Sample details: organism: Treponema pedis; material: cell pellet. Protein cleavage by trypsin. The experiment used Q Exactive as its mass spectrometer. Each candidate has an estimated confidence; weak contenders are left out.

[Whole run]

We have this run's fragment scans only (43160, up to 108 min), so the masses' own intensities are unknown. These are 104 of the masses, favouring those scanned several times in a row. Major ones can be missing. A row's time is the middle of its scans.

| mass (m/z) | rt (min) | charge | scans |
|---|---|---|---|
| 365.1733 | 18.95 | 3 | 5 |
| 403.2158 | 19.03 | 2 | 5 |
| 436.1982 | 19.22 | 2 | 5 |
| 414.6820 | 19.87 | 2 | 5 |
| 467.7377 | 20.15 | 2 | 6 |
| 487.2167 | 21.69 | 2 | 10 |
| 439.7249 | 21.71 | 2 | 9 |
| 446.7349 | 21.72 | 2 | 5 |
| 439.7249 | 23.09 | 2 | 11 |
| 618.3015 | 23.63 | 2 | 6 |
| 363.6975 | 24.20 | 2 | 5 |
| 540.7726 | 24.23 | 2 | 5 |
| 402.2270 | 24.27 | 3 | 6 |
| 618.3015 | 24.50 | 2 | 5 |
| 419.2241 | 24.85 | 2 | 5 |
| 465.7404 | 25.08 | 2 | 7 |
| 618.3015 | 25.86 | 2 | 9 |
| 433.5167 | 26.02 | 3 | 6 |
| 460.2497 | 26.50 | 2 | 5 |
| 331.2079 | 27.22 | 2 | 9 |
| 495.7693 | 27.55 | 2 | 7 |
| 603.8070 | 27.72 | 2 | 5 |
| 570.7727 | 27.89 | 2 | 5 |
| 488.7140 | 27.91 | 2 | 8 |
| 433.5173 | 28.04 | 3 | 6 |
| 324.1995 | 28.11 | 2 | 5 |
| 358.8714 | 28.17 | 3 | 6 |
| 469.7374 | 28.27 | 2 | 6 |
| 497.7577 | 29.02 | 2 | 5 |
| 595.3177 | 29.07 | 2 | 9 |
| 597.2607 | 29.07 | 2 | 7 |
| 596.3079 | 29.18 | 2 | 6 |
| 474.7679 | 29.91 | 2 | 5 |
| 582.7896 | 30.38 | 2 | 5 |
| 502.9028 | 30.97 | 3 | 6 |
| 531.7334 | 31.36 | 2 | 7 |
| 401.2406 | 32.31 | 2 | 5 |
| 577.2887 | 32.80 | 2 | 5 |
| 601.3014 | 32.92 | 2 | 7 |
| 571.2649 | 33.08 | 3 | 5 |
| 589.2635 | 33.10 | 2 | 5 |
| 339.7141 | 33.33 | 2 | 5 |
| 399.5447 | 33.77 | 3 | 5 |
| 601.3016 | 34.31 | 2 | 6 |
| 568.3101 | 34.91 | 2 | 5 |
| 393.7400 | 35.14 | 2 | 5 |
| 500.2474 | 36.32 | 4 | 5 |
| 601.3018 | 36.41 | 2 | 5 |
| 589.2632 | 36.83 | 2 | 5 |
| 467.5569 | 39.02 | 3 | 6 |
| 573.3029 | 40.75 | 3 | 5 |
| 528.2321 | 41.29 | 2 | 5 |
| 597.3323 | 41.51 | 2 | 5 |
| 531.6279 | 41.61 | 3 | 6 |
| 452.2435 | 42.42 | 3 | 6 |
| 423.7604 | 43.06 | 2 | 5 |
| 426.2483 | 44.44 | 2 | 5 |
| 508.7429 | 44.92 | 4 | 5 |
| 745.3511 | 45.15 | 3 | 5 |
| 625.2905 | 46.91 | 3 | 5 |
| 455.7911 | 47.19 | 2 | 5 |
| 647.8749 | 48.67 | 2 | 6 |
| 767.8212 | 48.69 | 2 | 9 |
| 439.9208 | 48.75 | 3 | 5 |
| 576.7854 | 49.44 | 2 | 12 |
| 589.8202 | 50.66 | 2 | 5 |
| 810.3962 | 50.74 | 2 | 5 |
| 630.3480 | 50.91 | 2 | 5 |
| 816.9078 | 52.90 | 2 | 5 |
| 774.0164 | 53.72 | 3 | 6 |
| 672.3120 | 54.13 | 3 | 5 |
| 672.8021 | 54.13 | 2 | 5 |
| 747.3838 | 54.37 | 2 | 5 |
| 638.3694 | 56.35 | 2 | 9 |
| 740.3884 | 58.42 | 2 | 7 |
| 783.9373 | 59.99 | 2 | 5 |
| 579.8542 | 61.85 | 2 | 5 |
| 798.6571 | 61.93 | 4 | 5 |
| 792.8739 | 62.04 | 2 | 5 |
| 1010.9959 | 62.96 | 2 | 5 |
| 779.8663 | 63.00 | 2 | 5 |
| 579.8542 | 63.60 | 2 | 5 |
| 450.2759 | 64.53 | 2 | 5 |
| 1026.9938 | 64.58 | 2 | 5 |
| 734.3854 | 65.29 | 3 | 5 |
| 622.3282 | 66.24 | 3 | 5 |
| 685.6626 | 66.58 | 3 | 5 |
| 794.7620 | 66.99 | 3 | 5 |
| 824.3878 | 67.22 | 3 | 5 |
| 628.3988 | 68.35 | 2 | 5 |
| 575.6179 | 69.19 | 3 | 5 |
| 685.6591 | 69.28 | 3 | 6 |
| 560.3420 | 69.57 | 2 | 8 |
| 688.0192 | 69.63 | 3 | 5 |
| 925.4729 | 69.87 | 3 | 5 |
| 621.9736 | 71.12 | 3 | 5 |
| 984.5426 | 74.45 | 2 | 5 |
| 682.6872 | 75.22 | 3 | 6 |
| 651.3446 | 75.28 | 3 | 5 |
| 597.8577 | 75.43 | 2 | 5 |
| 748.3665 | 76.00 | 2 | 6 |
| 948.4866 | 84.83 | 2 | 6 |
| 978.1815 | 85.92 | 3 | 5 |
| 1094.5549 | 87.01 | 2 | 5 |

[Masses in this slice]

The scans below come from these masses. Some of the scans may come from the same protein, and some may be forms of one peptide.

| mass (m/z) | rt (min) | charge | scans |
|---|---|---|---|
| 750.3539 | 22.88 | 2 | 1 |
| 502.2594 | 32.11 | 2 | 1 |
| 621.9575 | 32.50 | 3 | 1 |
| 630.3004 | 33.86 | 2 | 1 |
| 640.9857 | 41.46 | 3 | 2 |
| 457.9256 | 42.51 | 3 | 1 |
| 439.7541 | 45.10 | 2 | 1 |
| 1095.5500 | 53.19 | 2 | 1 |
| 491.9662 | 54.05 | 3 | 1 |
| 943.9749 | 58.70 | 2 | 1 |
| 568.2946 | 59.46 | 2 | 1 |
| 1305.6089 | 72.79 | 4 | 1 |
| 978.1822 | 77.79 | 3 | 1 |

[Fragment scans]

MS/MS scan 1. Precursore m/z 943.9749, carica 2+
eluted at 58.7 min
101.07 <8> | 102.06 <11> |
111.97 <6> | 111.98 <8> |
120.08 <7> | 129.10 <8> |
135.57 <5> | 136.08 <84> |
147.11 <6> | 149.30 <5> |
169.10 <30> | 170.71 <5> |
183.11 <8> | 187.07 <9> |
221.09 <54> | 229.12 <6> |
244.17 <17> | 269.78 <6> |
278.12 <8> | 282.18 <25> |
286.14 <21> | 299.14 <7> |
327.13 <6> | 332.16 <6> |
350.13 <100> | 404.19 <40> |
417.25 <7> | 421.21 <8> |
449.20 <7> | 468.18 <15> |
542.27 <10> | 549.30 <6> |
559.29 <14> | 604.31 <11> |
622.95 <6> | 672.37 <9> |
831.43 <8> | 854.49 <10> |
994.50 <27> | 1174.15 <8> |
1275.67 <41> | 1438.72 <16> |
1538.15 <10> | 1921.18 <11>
Peak labels: 147.11 (y1 +K), 244.17 (y2 +P), 404.19 (y3 +C(+57.02)), 604.31 (y5 +TV), 831.43 (y7 +NL), 994.50 (y8 +Y), 1275.67 (y11 +PAI), 1438.72 (y12 +Y), 221.09 (b2 +YG), 350.13 (b3 +E), 449.20 (b4 +V), 129.10 (y1-H2O), 169.10 (internal PA), 187.07 (internal GE), 229.12 (internal EV), 282.18 (internal PAI), 286.14 (internal GEV), 332.16 (internal YPA), 672.37 (internal PAIYNL), 102.06 (Imm-E), 136.08 (Imm-Y)
Possible sequences:
1. YGEVYPAIYNLTVC(+57.02)PK (near certain)

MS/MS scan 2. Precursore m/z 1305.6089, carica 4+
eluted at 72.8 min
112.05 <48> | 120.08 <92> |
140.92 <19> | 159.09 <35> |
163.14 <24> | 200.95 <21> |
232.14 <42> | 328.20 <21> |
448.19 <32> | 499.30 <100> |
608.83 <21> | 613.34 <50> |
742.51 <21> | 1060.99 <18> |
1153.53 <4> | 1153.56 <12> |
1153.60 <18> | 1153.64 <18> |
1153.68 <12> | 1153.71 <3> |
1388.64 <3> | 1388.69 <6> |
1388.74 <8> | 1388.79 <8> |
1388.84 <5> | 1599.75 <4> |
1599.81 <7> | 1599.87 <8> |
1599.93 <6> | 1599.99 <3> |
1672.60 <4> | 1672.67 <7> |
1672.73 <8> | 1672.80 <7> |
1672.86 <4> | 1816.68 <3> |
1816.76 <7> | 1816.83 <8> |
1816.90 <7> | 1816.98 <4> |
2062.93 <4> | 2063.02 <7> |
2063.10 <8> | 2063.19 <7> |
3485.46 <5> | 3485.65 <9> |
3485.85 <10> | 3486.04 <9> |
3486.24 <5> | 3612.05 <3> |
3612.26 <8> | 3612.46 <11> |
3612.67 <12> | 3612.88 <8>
Peak labels: none
Possible sequences: no peptide assigned

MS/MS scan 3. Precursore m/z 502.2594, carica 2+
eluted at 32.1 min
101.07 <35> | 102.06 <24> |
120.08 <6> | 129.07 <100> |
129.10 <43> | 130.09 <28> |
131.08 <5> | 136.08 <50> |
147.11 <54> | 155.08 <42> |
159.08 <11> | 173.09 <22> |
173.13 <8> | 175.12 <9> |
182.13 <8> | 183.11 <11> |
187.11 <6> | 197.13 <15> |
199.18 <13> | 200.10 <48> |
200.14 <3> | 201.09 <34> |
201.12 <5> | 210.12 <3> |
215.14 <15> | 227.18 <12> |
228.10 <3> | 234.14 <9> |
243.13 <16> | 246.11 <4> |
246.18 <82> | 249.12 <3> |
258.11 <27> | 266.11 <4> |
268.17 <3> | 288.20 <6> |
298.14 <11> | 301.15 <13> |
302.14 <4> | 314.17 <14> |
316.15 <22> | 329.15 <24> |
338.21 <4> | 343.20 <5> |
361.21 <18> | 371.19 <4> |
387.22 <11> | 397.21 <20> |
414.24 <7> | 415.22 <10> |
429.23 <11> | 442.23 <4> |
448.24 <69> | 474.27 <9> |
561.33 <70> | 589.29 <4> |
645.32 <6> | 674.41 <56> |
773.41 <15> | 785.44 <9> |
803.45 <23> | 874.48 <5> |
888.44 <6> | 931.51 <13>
Peak labels: 147.11 (y1 +K), 234.14 (y2 +S), 397.21 (y3 +Y), 645.32 (y5 +TF), 159.08 (b2 +TG), 246.11 (b3 +S), 129.10 (y1-H2O), 130.09 (y1-NH3), 371.19 (y6-NH3²⁺), 228.10 (b3-H2O), 442.23 (b5-H2O), 131.08 (a2), 120.08 (Imm-F), 136.08 (Imm-Y)
Possible sequences:
1. TGSITFYSK (near certain)
Probable second peptide in the scan: AGAEIISDVK (2+), giving 129.07 (b2), 200.10 (b3), 246.18 (y2), 329.15 (b4), 361.21 (y3), 448.24 (y4), 561.33 (y5), 674.41 (y6), 803.45 (y7), 874.48 (y8), 931.51 (y9)

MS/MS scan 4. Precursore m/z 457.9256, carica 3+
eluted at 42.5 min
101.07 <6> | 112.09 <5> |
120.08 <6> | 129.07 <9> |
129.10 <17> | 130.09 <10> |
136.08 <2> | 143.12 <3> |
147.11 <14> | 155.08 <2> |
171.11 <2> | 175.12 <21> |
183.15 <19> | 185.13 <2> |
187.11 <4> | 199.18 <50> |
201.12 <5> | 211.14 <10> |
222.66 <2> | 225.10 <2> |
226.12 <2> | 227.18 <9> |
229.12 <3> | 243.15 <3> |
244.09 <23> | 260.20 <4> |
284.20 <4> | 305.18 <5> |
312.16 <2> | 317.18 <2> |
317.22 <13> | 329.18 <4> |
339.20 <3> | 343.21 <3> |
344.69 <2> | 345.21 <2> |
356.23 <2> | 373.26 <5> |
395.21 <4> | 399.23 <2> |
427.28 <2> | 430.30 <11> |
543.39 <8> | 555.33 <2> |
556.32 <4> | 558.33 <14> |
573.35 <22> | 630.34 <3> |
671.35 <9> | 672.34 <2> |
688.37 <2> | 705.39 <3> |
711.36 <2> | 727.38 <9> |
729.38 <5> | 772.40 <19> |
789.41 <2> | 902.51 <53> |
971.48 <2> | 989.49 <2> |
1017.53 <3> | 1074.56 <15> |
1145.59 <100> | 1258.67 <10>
Peak labels: 175.12 (y1 +R), 222.66 (y3²⁺ +LR), 573.35 (y4 +E), 688.37 (y5 +D), 344.69 (y5²⁺), 789.41 (y6 +T), 395.21 (y6²⁺), 902.51 (y7 +L), 1017.53 (y8 +D), 1074.56 (y9 +G), 1145.59 (y10 +A), 1258.67 (y11 +I), 227.18 (b2 +LI), 427.28 (y3-NH3), 555.33 (y4-H2O), 556.32 (y4-NH3), 671.35 (y5-NH3), 772.40 (y6-NH3), 199.18 (a2), 101.07 (internal AG-CO), 129.07 (internal AG), 185.13 (internal IA), 201.12 (internal DL-CO), 229.12 (internal DL), 244.09 (internal AGD), 399.23 (internal ELR), 112.09 (Imm-R-NH3)
Possible sequences:
1. LIAGDLTDELRR (near certain)
Probable second peptide in the scan: KNIQAGDVLIGLK (3+), giving 147.11 (y1), 260.20 (y2), 317.22 (y3), 356.23 (b3), 430.30 (y4), 543.39 (y5)

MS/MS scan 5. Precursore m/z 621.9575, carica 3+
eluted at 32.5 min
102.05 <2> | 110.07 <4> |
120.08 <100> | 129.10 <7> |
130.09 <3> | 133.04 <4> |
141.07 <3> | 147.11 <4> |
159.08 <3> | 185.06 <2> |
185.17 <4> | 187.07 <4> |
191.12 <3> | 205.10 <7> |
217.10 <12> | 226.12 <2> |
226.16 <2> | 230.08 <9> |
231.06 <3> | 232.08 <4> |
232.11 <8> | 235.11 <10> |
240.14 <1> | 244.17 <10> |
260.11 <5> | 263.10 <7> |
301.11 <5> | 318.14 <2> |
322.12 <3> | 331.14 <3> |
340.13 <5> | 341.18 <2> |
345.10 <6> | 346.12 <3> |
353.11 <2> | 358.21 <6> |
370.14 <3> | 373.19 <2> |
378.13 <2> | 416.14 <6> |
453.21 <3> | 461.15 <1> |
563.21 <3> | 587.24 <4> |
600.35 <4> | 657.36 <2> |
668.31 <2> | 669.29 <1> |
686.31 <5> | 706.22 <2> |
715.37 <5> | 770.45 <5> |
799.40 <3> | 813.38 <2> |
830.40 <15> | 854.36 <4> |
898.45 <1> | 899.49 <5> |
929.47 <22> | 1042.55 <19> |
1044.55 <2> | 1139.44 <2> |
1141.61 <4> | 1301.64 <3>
Peak labels: 147.11 (y1 +K), 244.17 (y2 +P), 358.21 (y3 +N), 600.35 (y5 +NK), 715.37 (y6 +D), 830.40 (y7 +D), 929.47 (y8 +V), 1042.55 (y9 +I), 1141.61 (y10 +V), 1301.64 (y11 +C(+57.02)), 263.10 (b2 +FD), 378.13 (b3 +D), 563.21 (b5 +NA), 129.10 (y1-H2O), 130.09 (y1-NH3), 226.16 (y2-H2O), 341.18 (y3-NH3), 813.38 (y7-NH3), 706.22 (b6-NH3), 235.11 (a2), 230.08 (internal DN), 231.06 (internal DD), 232.08 (internal AC(+57.02)), 232.11 (internal C(+57.02)V-CO), 260.11 (internal C(+57.02)V), 301.11 (internal DNA), 331.14 (internal AC(+57.02)V), 345.10 (internal DDN), 346.12 (internal NAC(+57.02)), 373.19 (internal C(+57.02)VI), 416.14 (internal DDNA), 461.15 (internal DNAC(+57.02)), 120.08 (Imm-F), 133.04 (Imm-C(cam))
Possible sequences:
1. FDDNAC(+57.02)VIVDDNKNPK (near certain)
Probable second peptide in the scan: DSHITNADIEIARPGEK (3+), giving 340.13 (b3), 453.21 (b4), 657.36 (y6), 770.45 (y7), 854.36 (b8), 899.49 (y8)

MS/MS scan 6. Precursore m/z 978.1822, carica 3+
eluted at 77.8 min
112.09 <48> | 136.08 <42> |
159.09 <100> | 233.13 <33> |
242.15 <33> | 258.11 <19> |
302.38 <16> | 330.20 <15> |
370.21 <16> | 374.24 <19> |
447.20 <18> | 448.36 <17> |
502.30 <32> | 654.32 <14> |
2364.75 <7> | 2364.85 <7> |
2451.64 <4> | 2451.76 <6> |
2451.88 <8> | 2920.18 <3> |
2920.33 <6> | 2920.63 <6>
Peak labels: 374.24 (y4), 502.30 (y6 +GA), 242.15 (b2 +LQ), 370.21 (b3 +Q), 654.32 (b6-NH3), 258.11 (internal QE), 447.20 (internal PYW), 136.08 (Imm-Y), 159.09 (Imm-W)
Possible sequences:
1. LQQETAVSLSLNPYWITAANVMGAGIGK (toss-up)

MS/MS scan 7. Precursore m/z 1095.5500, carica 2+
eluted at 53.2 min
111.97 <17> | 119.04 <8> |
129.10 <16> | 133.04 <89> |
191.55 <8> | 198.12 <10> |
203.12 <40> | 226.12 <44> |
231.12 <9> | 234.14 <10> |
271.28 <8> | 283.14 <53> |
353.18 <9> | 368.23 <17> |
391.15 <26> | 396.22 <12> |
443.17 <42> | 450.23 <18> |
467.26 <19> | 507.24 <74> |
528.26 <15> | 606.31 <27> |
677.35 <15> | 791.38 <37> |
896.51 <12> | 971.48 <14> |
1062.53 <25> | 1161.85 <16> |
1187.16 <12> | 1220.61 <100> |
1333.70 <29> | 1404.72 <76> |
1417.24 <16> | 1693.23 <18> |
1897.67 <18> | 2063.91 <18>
Peak labels: 234.14 (y2 +SK), 450.23 (y4 +SE), 507.24 (y5 +G), 606.31 (y6 +V), 677.35 (y7 +A), 791.38 (y8 +N), 1062.53 (y11 +SAI), 1220.61 (y13 +GT), 1333.70 (y14 +I), 1404.72 (y15 +A), 231.12 (b2 +MV), 391.15 (b3 +C(+57.02)), 129.10 (y1-H2O), 971.48 (y20-H2O²⁺), 203.12 (a2), 198.12 (internal PQ-CO), 226.12 (internal PQ), 283.14 (internal PQG), 396.22 (internal PQGI), 443.17 (internal C(+57.02)PQG), 467.26 (internal PQGIA), 133.04 (Imm-C(cam))
Possible sequences:
1. MVC(+57.02)PQGIAIGTSAINAVGSESK (near certain)

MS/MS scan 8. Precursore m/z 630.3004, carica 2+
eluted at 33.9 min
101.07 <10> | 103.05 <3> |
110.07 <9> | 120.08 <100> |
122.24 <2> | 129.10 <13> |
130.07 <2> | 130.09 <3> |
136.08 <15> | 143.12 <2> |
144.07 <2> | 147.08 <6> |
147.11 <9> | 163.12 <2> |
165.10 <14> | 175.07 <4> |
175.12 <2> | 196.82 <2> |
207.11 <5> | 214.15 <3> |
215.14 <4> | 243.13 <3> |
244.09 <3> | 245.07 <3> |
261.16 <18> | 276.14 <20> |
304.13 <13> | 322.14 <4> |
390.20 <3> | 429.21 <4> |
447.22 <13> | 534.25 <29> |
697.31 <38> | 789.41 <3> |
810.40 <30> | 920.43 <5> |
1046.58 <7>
Peak labels: 147.11 (y1 +K), 261.16 (y3 +GG), 390.20 (y4 +E), 447.22 (y5 +G), 534.25 (y6 +S), 697.31 (y7 +Y), 810.40 (y8 +I), 175.07 (b2 +SS), 322.14 (b3 +F), 129.10 (y1-H2O), 130.09 (y1-NH3), 429.21 (y5-H2O), 304.13 (b3-H2O), 147.08 (a2), 244.09 (internal GEG), 276.14 (internal FQ), 101.07 (Imm-Q), 120.08 (Imm-F), 136.08 (Imm-Y)
Possible sequences:
1. SSFQIYSGEGGK (near certain)

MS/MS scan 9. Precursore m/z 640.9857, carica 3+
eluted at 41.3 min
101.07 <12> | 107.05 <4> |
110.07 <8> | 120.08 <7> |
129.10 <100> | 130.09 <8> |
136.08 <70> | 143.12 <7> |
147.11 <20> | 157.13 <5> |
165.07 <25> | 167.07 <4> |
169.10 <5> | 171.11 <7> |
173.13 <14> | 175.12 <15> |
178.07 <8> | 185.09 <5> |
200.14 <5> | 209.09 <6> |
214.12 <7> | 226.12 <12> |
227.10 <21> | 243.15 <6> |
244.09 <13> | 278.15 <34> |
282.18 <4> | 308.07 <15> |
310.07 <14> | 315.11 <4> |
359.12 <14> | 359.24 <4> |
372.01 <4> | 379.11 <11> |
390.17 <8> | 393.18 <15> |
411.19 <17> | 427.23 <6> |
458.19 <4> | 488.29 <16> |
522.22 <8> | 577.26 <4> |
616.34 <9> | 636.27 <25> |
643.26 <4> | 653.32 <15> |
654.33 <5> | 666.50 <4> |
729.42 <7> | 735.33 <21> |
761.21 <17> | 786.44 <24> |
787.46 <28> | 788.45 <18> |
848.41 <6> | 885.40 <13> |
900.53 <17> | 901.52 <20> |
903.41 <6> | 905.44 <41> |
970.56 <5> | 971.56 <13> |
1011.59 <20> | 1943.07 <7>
Peak labels: 147.11 (y1 +K), 278.15 (y2 +M), 393.18 (y3 +D), 522.22 (y4 +E), 636.27 (y5 +N), 735.33 (y6 +V), 848.41 (y7 +L), 905.44 (y8 +G), 243.15 (b2 +NK), 427.23 (b4 +PS), 214.12 (b4²⁺), 653.32 (b6 +PE), 903.41 (b8 +YS), 129.10 (y1-H2O), 130.09 (y1-NH3), 226.12 (b2-NH3), 885.40 (b8-H2O), 359.12 (internal NED), 390.17 (internal PEY), 411.19 (internal PSPE), 458.19 (internal VNED), 136.08 (Imm-Y)
Possible sequences:
1. NKPSPEYSIGLVNEDMK (near certain)

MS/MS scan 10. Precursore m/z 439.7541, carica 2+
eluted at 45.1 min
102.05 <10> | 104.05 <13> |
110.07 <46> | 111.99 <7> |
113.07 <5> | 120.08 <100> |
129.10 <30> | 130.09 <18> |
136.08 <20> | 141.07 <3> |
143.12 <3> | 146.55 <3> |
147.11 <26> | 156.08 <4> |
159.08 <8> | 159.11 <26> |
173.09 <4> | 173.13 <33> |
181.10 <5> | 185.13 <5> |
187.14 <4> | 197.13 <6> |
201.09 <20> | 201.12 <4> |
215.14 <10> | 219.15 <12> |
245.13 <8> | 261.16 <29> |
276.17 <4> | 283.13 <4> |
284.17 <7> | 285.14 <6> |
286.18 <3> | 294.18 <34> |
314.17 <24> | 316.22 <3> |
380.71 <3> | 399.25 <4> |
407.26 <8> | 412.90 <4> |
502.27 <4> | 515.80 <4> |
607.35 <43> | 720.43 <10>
Peak labels: 147.11 (y1 +K), 294.18 (y2 +F), 407.26 (y3 +I), 607.35 (y5 +AE), 720.43 (y6 +I), 159.08 (b2 +AS), 129.10 (y1-H2O), 130.09 (y1-NH3), 276.17 (y2-H2O), 141.07 (b2-H2O), 314.17 (internal IAE), 102.05 (Imm-E), 120.08 (Imm-F)
Possible sequences:
1. ASIAEIFK (very likely)

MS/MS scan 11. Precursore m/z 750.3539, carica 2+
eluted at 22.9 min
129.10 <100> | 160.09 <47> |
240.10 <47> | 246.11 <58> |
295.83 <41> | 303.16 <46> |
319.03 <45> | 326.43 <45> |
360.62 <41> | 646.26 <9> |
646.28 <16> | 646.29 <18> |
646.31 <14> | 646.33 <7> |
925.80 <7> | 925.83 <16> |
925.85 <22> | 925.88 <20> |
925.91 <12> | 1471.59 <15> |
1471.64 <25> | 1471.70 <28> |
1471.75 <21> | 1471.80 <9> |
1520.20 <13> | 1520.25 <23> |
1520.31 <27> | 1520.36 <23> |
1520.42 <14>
Peak labels: none
Possible sequences: unknown

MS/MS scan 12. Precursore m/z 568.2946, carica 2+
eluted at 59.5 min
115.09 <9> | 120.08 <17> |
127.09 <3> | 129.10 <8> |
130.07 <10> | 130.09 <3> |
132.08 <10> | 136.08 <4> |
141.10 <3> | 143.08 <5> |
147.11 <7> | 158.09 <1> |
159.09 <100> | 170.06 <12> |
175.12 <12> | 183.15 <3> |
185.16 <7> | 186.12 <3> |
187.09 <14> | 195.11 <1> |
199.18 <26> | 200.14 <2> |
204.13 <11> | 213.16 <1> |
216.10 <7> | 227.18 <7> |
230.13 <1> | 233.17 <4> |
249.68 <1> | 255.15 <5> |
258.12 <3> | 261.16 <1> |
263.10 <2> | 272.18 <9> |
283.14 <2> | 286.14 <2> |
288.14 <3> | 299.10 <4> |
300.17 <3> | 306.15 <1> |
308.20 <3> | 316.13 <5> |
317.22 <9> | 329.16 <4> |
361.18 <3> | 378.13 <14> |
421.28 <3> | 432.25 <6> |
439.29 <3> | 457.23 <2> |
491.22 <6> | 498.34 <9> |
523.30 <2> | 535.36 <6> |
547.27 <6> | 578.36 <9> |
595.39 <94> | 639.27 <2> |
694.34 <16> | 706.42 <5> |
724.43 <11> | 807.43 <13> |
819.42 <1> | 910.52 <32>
Peak labels: 147.11 (y1 +K), 204.13 (y2 +G), 317.22 (y3 +L), 432.25 (y4 +D), 547.27 (y5 +D), 694.34 (y6 +F), 807.43 (y7 +L), 143.08 (b2 +AA), 329.16 (b3 +W), 129.10 (y1-H2O), 130.09 (y1-NH3), 186.12 (y2-H2O), 115.09 (a2), 286.14 (internal DLG), 378.13 (internal FDD), 491.22 (internal LFDD), 120.08 (Imm-F), 159.09 (Imm-W)
Possible sequences:
1. AAWLFDDLGK (near certain)
Probable second peptide in the scan: IIWEPPILR (2+), giving 175.12 (y1), 227.18 (b2), 498.34 (y4), 595.39 (y5), 724.43 (y6), 910.52 (y7)

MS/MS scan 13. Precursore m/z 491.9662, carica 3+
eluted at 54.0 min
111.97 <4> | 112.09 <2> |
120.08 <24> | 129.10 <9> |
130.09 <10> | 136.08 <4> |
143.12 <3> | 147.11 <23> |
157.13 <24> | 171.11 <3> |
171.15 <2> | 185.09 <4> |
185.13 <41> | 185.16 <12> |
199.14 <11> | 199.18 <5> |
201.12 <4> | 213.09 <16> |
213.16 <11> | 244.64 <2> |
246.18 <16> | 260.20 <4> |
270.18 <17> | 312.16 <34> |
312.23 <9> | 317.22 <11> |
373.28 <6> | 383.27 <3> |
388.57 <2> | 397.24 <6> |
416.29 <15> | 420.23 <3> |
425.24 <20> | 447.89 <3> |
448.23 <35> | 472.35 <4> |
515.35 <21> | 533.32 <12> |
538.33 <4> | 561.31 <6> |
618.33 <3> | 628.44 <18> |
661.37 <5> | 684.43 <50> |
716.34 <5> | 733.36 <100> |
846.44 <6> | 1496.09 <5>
Peak labels: 147.11 (y1 +K), 246.18 (y2 +V), 317.22 (y3 +A), 416.29 (y4 +V), 515.35 (y5 +V), 628.44 (y6 +I), 448.23 (b4), 561.31 (b5 +I), 618.33 (b6 +G), 733.36 (b7 +D), 846.44 (b8 +I), 129.10 (y1-H2O), 130.09 (y1-NH3), 716.34 (b7-NH3), 420.23 (a4), 533.32 (a5), 143.12 (internal GI-CO), 171.11 (internal GI), 171.15 (internal VV-CO), 185.16 (internal IV-CO), 199.14 (internal VV), 213.16 (internal IV), 270.18 (internal VVA), 312.23 (internal IVV), 383.27 (internal IVVA), 112.09 (Imm-R-NH3), 136.08 (Imm-Y)
Possible sequences:
1. RYAGIGDIIVVAVK (near certain)

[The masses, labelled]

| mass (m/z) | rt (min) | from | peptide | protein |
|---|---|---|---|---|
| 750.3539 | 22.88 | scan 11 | unknown | - |
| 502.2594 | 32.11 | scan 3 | TGSITFYSK | DUF2225 domain-containing protein (S5ZZB8) |
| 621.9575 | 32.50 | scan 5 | FDDNAC(+57.02)VIVDDNKNPK | a variant or close relative of rplN |
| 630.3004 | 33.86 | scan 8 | SSFQIYSGEGGK | L-lactate permease (S6A3P1) |
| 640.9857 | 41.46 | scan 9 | NKPSPEYSIGLVNEDMK | L-lactate permease (S6A3P1) |
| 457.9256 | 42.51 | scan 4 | LIAGDLTDELRR | DUF2225 domain-containing protein (S5ZZB8) |
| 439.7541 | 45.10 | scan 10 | ASIAEIFK | L-lactate permease (S6A3P1) |
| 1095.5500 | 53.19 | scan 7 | MVC(+57.02)PQGIAIGTSAINAVGSESK | L-lactate permease (S6A3P1) |
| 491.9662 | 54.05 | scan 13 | RYAGIGDIIVVAVK | rplN |
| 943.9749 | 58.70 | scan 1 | YGEVYPAIYNLTVC(+57.02)PK | DUF2225 domain-containing protein (S5ZZB8) |
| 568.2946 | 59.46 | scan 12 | AAWLFDDLGK | DUF2225 domain-containing protein (S5ZZB8) |
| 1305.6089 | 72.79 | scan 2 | unknown | - |
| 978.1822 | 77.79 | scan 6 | LQQETAVSLSLNPYWITAANVMGAGIGK (uncertain) | L-lactate permease (S6A3P1), if the peptide is right |

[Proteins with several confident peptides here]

- Scans 1, 3, 4 and 12: 4 peptides of DUF2225 domain-containing protein (TPE_1077, S5ZZB8, Treponema pedis). These scans cover residues 13-21, 45-56, 64-79 and 160-169 of its 293 residues.
- Scans 5 and 13: 2 peptides of Large ribosomal subunit protein uL14 (rplN, A0A0B7H2R9, Treponema phagedenis) or of its close relatives.
- Scans 7, 8, 9 and 10: 4 peptides of L-lactate permease (TPE_1251, S6A3P1, Treponema pedis). These scans cover residues 211-227, 268-279, 306-313 and 416-437 of its 465 residues. Scan 6 may belong here too.